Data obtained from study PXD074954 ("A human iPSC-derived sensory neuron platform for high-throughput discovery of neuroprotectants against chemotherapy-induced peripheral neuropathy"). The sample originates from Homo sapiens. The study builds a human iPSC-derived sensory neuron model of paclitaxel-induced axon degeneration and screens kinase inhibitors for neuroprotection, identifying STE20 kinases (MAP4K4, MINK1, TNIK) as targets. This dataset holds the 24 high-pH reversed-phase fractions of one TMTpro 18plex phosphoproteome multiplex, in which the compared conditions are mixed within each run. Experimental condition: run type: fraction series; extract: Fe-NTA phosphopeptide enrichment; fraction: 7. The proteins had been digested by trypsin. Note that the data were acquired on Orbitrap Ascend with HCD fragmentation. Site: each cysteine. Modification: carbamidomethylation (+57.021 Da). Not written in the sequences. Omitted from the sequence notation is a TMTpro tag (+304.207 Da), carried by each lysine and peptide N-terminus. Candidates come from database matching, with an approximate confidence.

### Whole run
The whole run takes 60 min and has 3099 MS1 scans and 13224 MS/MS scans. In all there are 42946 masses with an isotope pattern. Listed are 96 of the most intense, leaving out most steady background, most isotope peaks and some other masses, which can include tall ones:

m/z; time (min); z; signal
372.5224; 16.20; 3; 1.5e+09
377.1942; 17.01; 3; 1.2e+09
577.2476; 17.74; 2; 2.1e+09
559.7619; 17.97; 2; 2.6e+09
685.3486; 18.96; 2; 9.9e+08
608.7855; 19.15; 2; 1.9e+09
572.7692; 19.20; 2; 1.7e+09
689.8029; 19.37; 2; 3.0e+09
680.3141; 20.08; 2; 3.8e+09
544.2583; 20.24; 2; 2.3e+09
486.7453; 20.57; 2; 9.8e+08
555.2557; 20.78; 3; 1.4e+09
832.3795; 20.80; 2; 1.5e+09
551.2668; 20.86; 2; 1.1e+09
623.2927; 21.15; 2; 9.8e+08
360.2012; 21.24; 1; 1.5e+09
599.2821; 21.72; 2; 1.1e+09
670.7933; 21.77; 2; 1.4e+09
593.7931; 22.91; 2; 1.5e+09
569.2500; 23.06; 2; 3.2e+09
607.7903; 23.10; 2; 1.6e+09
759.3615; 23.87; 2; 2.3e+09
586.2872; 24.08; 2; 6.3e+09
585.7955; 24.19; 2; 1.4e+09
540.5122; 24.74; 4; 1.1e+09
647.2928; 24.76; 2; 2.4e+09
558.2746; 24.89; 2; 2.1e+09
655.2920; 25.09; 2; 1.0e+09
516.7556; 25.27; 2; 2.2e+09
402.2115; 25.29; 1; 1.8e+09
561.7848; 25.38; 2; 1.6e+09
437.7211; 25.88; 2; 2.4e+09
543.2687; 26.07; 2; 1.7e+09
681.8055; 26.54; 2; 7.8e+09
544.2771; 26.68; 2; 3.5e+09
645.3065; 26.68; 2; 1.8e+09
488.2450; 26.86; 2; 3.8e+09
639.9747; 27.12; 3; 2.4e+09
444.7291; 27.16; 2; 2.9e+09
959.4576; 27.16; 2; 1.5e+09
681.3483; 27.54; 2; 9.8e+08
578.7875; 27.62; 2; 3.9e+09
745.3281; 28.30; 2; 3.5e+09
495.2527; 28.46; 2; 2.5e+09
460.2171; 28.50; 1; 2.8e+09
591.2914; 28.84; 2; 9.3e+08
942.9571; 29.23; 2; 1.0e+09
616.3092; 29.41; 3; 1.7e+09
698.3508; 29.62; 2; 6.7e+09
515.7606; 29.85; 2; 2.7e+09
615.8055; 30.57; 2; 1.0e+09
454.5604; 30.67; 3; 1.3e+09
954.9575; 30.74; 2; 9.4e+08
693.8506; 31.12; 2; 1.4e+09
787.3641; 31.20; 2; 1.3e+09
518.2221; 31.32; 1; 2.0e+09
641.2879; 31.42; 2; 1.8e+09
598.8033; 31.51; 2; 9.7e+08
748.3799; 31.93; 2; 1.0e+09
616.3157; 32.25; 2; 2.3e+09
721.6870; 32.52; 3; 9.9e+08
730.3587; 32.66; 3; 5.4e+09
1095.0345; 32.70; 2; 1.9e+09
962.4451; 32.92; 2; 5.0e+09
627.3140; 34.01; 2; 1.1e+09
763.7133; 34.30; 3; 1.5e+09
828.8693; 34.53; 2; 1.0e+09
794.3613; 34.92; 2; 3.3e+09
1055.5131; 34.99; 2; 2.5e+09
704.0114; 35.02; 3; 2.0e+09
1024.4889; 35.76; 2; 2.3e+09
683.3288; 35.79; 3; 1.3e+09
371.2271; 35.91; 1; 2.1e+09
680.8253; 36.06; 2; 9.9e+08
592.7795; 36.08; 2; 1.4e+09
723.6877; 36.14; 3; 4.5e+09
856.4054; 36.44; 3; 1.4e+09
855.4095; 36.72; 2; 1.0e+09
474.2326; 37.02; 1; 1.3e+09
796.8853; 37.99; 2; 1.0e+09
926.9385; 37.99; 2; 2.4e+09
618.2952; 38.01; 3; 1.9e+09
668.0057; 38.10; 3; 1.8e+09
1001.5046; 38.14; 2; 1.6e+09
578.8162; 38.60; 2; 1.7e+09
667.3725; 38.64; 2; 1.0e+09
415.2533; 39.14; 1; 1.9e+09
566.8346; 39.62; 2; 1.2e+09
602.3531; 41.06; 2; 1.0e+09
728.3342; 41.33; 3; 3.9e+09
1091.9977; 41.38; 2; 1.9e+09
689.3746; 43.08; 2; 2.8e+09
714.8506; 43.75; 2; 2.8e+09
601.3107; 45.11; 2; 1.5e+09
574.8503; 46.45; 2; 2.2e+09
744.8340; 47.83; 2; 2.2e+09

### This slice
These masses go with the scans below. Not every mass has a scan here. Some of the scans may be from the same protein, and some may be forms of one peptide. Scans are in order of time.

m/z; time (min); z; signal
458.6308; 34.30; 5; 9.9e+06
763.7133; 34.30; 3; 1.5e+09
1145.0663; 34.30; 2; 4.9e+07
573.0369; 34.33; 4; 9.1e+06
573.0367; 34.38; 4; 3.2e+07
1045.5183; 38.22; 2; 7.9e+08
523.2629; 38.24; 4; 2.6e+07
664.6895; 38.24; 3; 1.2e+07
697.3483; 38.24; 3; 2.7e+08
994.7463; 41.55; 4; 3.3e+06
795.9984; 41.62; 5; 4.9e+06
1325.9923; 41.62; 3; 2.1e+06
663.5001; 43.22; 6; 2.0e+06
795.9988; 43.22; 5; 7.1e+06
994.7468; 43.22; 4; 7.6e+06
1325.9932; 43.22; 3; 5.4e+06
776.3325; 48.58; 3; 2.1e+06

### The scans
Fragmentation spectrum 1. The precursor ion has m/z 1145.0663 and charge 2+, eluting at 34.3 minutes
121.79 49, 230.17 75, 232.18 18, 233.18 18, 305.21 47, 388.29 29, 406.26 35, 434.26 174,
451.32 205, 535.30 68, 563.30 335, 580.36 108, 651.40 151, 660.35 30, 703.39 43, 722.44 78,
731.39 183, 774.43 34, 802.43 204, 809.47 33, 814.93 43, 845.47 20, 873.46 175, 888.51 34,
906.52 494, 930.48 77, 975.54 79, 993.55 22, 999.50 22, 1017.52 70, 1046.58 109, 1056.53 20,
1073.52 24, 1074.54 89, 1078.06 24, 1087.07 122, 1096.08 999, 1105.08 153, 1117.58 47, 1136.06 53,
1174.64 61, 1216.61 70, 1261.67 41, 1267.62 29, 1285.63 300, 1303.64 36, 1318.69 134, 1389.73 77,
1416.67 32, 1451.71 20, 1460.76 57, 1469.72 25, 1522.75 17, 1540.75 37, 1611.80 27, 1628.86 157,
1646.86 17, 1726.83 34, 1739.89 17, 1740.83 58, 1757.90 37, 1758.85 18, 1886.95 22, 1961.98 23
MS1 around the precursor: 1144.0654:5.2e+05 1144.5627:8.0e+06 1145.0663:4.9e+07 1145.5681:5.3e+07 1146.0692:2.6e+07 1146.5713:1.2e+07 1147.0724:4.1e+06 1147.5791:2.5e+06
Possible identities:
1. EEPAAAGSGAAS[Phospho]PSAAEK 0.99
Annotated peaks: 451.32 (y1), 580.36 (y2), 651.40 (y3), 722.44 (y4), 809.47 (y5), 906.52 (y6), 1073.52 (y7), 1416.67 (y12), 1726.83 (y16), 434.26 (b1), 563.30 (b2), 660.35 (b3), 731.39 (b4), 802.43 (b5), 873.46 (b6), 930.48 (b7), 1017.52 (b8), 1074.54 (b9), 1216.61 (b11), 888.51 (y6-H2O), 975.54 (y7-H3PO4), 1046.58 (y8-H3PO4), 1174.64 (y10-H3PO4), 1261.67 (y11-H3PO4), 1318.69 (y12-H3PO4), 1389.73 (y13-H3PO4), 1460.76 (y14-H3PO4), 1628.86 (y16-H3PO4), 814.93 (y16-H3PO4 2+), 1757.90 (y17-H3PO4), 999.50 (b8-H2O), 1056.53 (b9-H2O), 1285.63 (b12-H3PO4), 1469.72 (b14-H3PO4), 1540.75 (b15-H3PO4), 1611.80 (b16-H3PO4), 1740.83 (b17-H3PO4), 406.26 (a1), 535.30 (a2), 703.39 (a4), 774.43 (a5), 845.47 (a6), 1096.08 (p-H3PO4 2+), 1136.06 (p-H2O 2+), 305.21 (tag ion)

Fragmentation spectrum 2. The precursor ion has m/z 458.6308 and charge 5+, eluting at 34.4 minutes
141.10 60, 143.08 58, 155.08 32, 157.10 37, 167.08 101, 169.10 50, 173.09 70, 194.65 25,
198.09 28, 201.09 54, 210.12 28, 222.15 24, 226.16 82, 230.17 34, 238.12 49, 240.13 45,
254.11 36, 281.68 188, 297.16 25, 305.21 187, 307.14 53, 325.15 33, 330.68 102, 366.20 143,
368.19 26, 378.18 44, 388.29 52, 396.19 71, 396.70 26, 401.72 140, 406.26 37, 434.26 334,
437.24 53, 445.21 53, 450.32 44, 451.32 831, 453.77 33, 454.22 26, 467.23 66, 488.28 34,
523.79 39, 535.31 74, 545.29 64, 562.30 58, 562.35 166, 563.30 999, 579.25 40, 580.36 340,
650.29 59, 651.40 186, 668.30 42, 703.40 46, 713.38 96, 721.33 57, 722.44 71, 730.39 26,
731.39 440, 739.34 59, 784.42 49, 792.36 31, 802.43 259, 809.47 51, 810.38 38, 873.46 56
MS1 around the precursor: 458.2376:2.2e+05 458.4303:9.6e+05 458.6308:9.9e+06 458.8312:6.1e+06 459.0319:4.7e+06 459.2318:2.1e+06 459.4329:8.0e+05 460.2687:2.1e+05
The same neutral mass as scan 1, at another charge and at about the same time. Recurring here: scan 1's b4, b5, b6, y1, y2, y3, y4 and y5.
Possible identities:
1. EEPAAAGSGAAS[Phospho]PSAAEK 0.98
Annotated peaks: 451.32 (y1), 226.16 (y1 2+), 580.36 (y2), 651.40 (y3), 722.44 (y4), 809.47 (y5), 453.77 (y6 2+), 434.26 (b1), 563.30 (b2), 731.39 (b4), 802.43 (b5), 873.46 (b6), 562.35 (y2-H2O), 281.68 (y2-H2O 2+), 488.28 (y7-H3PO4 2+), 523.79 (y8-H3PO4 2+), 545.29 (b2-H2O), 713.38 (b4-H2O), 784.42 (b5-H2O), 406.26 (a1), 535.31 (a2), 703.40 (a4), 141.10 (int(PA-CO)), 143.08 (int(AA)), 169.10 (int(PA)), 173.09 (int(AE-CO)), 201.09 (int(AE)), 240.13 (int(PAA)), 368.19 (int(PAAAG)), 305.21 (tag ion)

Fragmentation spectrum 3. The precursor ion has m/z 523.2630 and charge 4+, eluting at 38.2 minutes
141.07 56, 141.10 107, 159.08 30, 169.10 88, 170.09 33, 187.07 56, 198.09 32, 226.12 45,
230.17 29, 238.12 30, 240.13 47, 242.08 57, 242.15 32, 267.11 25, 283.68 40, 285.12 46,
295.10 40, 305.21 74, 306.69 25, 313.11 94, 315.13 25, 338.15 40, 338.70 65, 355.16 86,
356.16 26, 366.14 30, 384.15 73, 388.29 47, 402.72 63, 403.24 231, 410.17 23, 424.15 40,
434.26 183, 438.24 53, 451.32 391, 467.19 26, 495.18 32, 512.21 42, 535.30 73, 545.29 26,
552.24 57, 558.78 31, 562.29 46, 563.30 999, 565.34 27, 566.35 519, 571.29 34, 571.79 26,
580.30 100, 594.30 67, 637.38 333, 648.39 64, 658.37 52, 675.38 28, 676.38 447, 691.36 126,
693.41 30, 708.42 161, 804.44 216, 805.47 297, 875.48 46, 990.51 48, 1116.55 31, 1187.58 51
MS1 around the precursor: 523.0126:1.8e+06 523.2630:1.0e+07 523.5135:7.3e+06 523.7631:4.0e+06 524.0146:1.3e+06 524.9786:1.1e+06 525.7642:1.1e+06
Possible identities:
1. EELQAN[Deamidated]GS[Phospho]APAADK 0.90
Annotated peaks: 451.32 (y1), 566.35 (y2), 283.68 (y2 2+), 637.38 (y3), 708.42 (y4), 805.47 (y5), 403.24 (y5 2+), 434.26 (b1), 563.30 (b2), 676.38 (b3), 804.44 (b4), 875.48 (b5), 990.51 (b6), 545.29 (b2-H2O), 658.37 (b3-H2O), 1116.55 (b8-H3PO4), 1187.58 (b9-H3PO4), 535.30 (a2), 648.39 (a3), 141.10 (int(AP-CO)), 159.08 (int(AN[Deamidated]-CO)), 169.10 (int(AP)), 187.07 (int(AN[Deamidated])), 240.13 (int(APA)), 242.15 (int(LQ)), 315.13 (int(QAN[Deamidated])), 355.16 (int(PAAD)), 305.21 (tag ion)

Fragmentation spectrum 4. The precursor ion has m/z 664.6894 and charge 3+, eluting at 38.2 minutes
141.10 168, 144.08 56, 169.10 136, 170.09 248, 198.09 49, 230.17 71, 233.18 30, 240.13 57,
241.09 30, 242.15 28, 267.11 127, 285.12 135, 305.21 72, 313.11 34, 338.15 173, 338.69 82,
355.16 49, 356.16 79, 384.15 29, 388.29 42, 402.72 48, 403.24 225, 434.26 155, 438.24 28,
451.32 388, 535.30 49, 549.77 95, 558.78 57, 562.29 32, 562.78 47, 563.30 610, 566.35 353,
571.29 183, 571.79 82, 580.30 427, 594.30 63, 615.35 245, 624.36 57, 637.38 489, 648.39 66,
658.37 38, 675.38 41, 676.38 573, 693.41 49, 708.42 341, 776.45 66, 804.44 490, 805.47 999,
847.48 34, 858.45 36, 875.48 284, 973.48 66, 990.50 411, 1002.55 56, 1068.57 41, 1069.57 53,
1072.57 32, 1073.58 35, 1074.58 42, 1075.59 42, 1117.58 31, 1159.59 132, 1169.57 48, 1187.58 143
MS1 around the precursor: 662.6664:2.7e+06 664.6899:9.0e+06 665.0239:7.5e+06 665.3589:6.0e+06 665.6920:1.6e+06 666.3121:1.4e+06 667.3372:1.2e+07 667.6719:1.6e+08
Against scan 3, this peptide measures about 97.98 Da lighter. Shared peaks include that scan's b4, b5, y1, y2, y3, y4, y5 and y5 2+.
Possible identities:
1. EELQAN[Ammonia-loss]GSAPAADK 0.75
2. something unlisted 0.25
Annotated peaks: 451.32 (y1), 566.35 (y2), 637.38 (y3), 708.42 (y4), 805.47 (y5), 403.24 (y5 2+), 1117.58 (y9), 434.26 (b1), 563.30 (b2), 676.38 (b3), 804.44 (b4), 875.48 (b5), 1187.58 (b9), 1002.55 (y8-H2O), 658.37 (b3-H2O), 858.45 (b5-NH3), 1169.57 (b9-H2O), 535.30 (a2), 648.39 (a3), 776.45 (a4), 847.48 (a5), 1159.59 (a9), 141.10 (int(AP-CO)), 169.10 (int(AP)), 240.13 (int(APA)), 242.15 (int(LQ)), 313.11 (int(AN[Ammonia-loss]GS)), 355.16 (int(PAAD)), 305.21 (tag ion)

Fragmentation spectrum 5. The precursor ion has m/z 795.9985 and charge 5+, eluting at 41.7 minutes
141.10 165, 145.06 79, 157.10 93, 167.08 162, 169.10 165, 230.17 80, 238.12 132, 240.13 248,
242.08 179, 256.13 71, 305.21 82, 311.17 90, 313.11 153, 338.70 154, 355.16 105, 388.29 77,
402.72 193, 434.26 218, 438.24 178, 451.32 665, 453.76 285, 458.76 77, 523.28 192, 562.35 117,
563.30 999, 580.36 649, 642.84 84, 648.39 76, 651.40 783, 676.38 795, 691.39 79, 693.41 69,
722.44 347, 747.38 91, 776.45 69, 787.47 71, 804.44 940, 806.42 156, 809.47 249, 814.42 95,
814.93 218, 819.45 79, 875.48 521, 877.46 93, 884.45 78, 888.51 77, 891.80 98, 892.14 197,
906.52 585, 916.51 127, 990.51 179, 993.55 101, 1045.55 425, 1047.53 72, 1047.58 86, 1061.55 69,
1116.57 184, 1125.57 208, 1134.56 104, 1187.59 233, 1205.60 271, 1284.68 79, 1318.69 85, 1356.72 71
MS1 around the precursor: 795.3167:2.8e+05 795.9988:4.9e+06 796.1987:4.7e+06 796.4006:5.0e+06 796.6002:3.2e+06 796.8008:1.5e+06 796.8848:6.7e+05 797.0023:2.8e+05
Relative to scan 3, this peptide measures about 1885.93 Da heavier. The peaks in common include that scan's b1, b2, b3, b4, b5, b6 and y1.
Possible identities:
1. EELQAN[Deamidated]GS[Phospho]APAADKEEPAAAGSGAASPSAAEK 0.90
Annotated peaks: 451.32 (y1), 580.36 (y2), 651.40 (y3), 722.44 (y4), 809.47 (y5), 906.52 (y6), 453.76 (y6 2+), 993.55 (y7), 434.26 (b1), 563.30 (b2), 676.38 (b3), 804.44 (b4), 875.48 (b5), 990.51 (b6), 1047.53 (b7), 562.35 (y2-H2O), 888.51 (y6-H2O), 1318.69 (y12-H2O), 814.93 (y16-H2O 2+), 1187.59 (b9-H3PO4), 648.39 (a3), 776.45 (a4), 141.10 (int(AP-CO)), 145.06 (int(GS)), 169.10 (int(AP)), 238.12 (int(ASP-H2O)), 240.13 (int(APA)), 256.13 (int(ASP)), 311.17 (int(APAA)), 355.16 (int(PAAD)), 691.39 (int(KEE)), 787.47 (int(PAADK)), 806.42 (int(DKEE)), 916.51 (int(PAADKE)), 305.21 (tag ion)

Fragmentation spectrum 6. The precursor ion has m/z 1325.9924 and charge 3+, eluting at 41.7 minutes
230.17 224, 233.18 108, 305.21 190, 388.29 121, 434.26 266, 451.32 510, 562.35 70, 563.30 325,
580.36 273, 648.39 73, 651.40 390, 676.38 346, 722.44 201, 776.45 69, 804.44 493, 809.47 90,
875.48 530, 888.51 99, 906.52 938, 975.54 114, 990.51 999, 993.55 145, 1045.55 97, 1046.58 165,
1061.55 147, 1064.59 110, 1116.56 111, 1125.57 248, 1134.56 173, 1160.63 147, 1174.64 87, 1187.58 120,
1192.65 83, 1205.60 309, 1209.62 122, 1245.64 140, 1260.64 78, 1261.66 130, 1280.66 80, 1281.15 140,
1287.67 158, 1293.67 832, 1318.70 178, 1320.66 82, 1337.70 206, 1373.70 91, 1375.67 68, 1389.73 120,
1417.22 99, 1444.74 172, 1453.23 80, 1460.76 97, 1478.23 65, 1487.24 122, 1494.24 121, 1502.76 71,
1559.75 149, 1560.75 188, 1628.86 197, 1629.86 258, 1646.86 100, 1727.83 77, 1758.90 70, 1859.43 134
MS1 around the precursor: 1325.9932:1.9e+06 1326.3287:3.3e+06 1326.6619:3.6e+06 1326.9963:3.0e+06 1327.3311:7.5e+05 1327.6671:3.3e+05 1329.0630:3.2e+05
The same neutral mass as scan 5, at another charge and at about the same time. A modification may sit on another residue here, which would move the fragments between the two sites. Recurring here: that scan's b6, y1, y2, y3, y4, y5, y6 and y7.
Possible identities:
1. EELQAN[Deamidated]GSAPAADKEEPAAAGS[Phospho]GAASPSAAEK 0.90
Annotated peaks: 451.32 (y1), 580.36 (y2), 651.40 (y3), 722.44 (y4), 809.47 (y5), 906.52 (y6), 993.55 (y7), 1064.59 (y8), 1192.65 (y10), 434.26 (b1), 563.30 (b2), 676.38 (b3), 804.44 (b4), 875.48 (b5), 990.51 (b6), 1134.56 (b8), 1205.60 (b9), 1559.75 (b13), 1125.57 (b16 2+), 1209.62 (b18 2+), 1280.66 (b20 2+), 562.35 (y2-H2O), 888.51 (y6-H2O), 975.54 (y7-H2O), 1046.58 (y8-H2O), 1174.64 (y10-H2O), 1261.66 (y11-H3PO4), 1318.70 (y12-H3PO4), 1389.73 (y13-H3PO4), 1460.76 (y14-H3PO4), 1628.86 (y16-H3PO4), 1116.56 (b8-H2O), 1187.58 (b9-H2O), 648.39 (a3), 776.45 (a4), 305.21 (tag ion), 1281.15 (b20 2+ iso1), 1560.75 (b13 iso1), 1629.86 (y16-H3PO4 iso1)

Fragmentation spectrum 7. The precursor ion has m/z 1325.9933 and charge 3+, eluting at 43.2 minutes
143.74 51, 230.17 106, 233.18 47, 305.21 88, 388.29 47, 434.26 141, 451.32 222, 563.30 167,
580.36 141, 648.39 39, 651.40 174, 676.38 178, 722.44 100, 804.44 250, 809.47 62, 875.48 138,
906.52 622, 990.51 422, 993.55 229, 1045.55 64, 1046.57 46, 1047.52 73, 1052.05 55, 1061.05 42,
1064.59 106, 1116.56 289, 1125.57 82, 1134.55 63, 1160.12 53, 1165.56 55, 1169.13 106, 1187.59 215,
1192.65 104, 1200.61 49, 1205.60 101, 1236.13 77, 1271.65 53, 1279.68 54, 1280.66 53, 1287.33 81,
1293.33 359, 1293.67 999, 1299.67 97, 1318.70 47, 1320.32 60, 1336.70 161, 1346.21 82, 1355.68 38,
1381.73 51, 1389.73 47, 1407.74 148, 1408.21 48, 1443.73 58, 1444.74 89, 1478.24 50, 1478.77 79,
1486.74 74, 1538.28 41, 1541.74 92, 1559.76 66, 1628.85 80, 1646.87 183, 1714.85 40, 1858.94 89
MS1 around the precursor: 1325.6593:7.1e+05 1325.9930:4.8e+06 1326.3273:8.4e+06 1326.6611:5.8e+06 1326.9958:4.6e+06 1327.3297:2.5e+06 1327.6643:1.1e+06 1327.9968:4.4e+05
The same neutral mass as scan 5, in a different charge state, but 2 min later. Recurring here: that scan's b7, y1, y2, y3, y4, y5, y6 and y7.
Possible identities:
1. EELQAN[Deamidated]GS[Phospho]APAADKEEPAAAGSGAASPSAAEK 0.90
Annotated peaks: 451.32 (y1), 580.36 (y2), 651.40 (y3), 722.44 (y4), 809.47 (y5), 906.52 (y6), 993.55 (y7), 1064.59 (y8), 1192.65 (y10), 1279.68 (y11), 1336.70 (y12), 1407.74 (y13), 1478.77 (y14), 1646.87 (y16), 1169.13 (y19 2+), 1346.21 (y23 2+), 1381.73 (y24 2+), 434.26 (b1), 563.30 (b2), 676.38 (b3), 804.44 (b4), 875.48 (b5), 990.51 (b6), 1047.52 (b7), 1165.56 (b16 2+), 1318.70 (y12-H2O), 1389.73 (y13-H2O), 1628.85 (y16-H2O), 1160.12 (y19-H2O 2+), 1444.74 (y26-H3PO4 2+), 1116.56 (b8-H3PO4), 1187.59 (b9-H3PO4), 1355.68 (b11-H3PO4), 1541.74 (b13-H3PO4), 1052.05 (b15-H3PO4 2+), 1200.61 (b18-H3PO4 2+), 1236.13 (b19-H3PO4 2+), 1271.65 (b20-H3PO4 2+), 1486.74 (b26-H3PO4 2+), 648.39 (a3), 1293.33 (p-H3PO4 3+), 1320.32 (p-NH3 3+), 305.21 (tag ion), 1293.67 (p-H3PO4 3+ iso1)

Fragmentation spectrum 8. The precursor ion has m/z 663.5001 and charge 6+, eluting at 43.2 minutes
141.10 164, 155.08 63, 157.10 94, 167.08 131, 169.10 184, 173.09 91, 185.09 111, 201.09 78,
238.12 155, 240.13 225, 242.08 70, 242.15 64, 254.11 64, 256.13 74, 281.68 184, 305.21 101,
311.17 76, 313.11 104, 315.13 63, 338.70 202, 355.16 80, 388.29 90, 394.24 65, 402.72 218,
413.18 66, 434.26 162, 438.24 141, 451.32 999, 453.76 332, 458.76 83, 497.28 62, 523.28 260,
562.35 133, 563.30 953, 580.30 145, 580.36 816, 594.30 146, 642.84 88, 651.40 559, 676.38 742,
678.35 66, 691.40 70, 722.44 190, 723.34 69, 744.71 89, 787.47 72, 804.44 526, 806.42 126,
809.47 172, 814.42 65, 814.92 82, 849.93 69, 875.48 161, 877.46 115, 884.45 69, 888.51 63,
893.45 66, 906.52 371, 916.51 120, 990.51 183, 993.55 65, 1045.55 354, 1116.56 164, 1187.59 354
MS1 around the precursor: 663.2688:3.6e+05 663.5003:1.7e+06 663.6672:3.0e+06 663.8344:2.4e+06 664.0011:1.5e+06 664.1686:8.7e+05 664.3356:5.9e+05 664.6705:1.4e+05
Same neutral mass as scan 5, at another charge, but 2 min later. The peaks in common include scan 5's y1, y2, y3, y4, y5, y6, y6 2+ and y7.
Possible identities:
1. EELQAN[Deamidated]GS[Phospho]APAADKEEPAAAGSGAASPSAAEK 0.90
Annotated peaks: 451.32 (y1), 580.36 (y2), 651.40 (y3), 722.44 (y4), 809.47 (y5), 906.52 (y6), 453.76 (y6 2+), 993.55 (y7), 497.28 (y7 2+), 434.26 (b1), 563.30 (b2), 676.38 (b3), 804.44 (b4), 875.48 (b5), 990.51 (b6), 562.35 (y2-H2O), 281.68 (y2-H2O 2+), 888.51 (y6-H2O), 814.92 (y16-H2O 2+), 1187.59 (b9-H3PO4), 141.10 (int(AP-CO)), 157.10 (int(SP-CO)), 167.08 (int(SP-H2O)), 169.10 (int(AP)), 173.09 (int(AE-CO)), 185.09 (int(SP)), 201.09 (int(AE)), 238.12 (int(ASP-H2O)), 240.13 (int(APA)), 242.15 (int(LQ)), 256.13 (int(ASP)), 311.17 (int(APAA)), 315.13 (int(QAN[Deamidated])), 355.16 (int(PAAD)), 691.40 (int(KEE)), 787.47 (int(PAADK)), 806.42 (int(DKEE)), 916.51 (int(PAADKE)), 305.21 (tag ion)

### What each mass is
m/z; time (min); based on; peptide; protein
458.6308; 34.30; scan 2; EEPAAAGSGAAS[Phospho]PSAAEK; MARCKS
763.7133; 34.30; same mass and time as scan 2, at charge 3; EEPAAAGSGAAS[Phospho]PSAAEK; MARCKS
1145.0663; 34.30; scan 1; EEPAAAGSGAAS[Phospho]PSAAEK; MARCKS
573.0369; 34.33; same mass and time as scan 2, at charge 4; EEPAAAGSGAAS[Phospho]PSAAEK; MARCKS
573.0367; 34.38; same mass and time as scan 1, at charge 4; EEPAAAGSGAAS[Phospho]PSAAEK; MARCKS
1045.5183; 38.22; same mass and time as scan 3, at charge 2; EELQAN[Deamidated]GS[Phospho]APAADK; MARCKS
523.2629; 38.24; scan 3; EELQAN[Deamidated]GS[Phospho]APAADK; MARCKS
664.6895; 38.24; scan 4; EELQAN[Ammonia-loss]GSAPAADK (uncertain); MARCKS, if the peptide is right
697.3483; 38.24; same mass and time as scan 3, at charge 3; EELQAN[Deamidated]GS[Phospho]APAADK; MARCKS
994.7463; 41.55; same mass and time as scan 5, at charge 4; EELQAN[Deamidated]GS[Phospho]APAADKEEPAAAGSGAASPSAAEK; MARCKS
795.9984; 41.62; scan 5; EELQAN[Deamidated]GS[Phospho]APAADKEEPAAAGSGAASPSAAEK; MARCKS
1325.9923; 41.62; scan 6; EELQAN[Deamidated]GSAPAADKEEPAAAGS[Phospho]GAASPSAAEK; MARCKS
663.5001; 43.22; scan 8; EELQAN[Deamidated]GS[Phospho]APAADKEEPAAAGSGAASPSAAEK; MARCKS
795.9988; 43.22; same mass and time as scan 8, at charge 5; EELQAN[Deamidated]GS[Phospho]APAADKEEPAAAGSGAASPSAAEK; MARCKS
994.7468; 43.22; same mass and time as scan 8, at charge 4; EELQAN[Deamidated]GS[Phospho]APAADKEEPAAAGSGAASPSAAEK; MARCKS
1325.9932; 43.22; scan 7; EELQAN[Deamidated]GS[Phospho]APAADKEEPAAAGSGAASPSAAEK; MARCKS
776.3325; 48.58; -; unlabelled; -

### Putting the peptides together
- Scans 1, 2, 3, 5, 6, 7 and 8: 3 peptides of Myristoylated alanine-rich C-kinase substrate (MARCKS, P29966). These scans cover residues 56-87 of its 332 residues. Scan 4 may belong here too.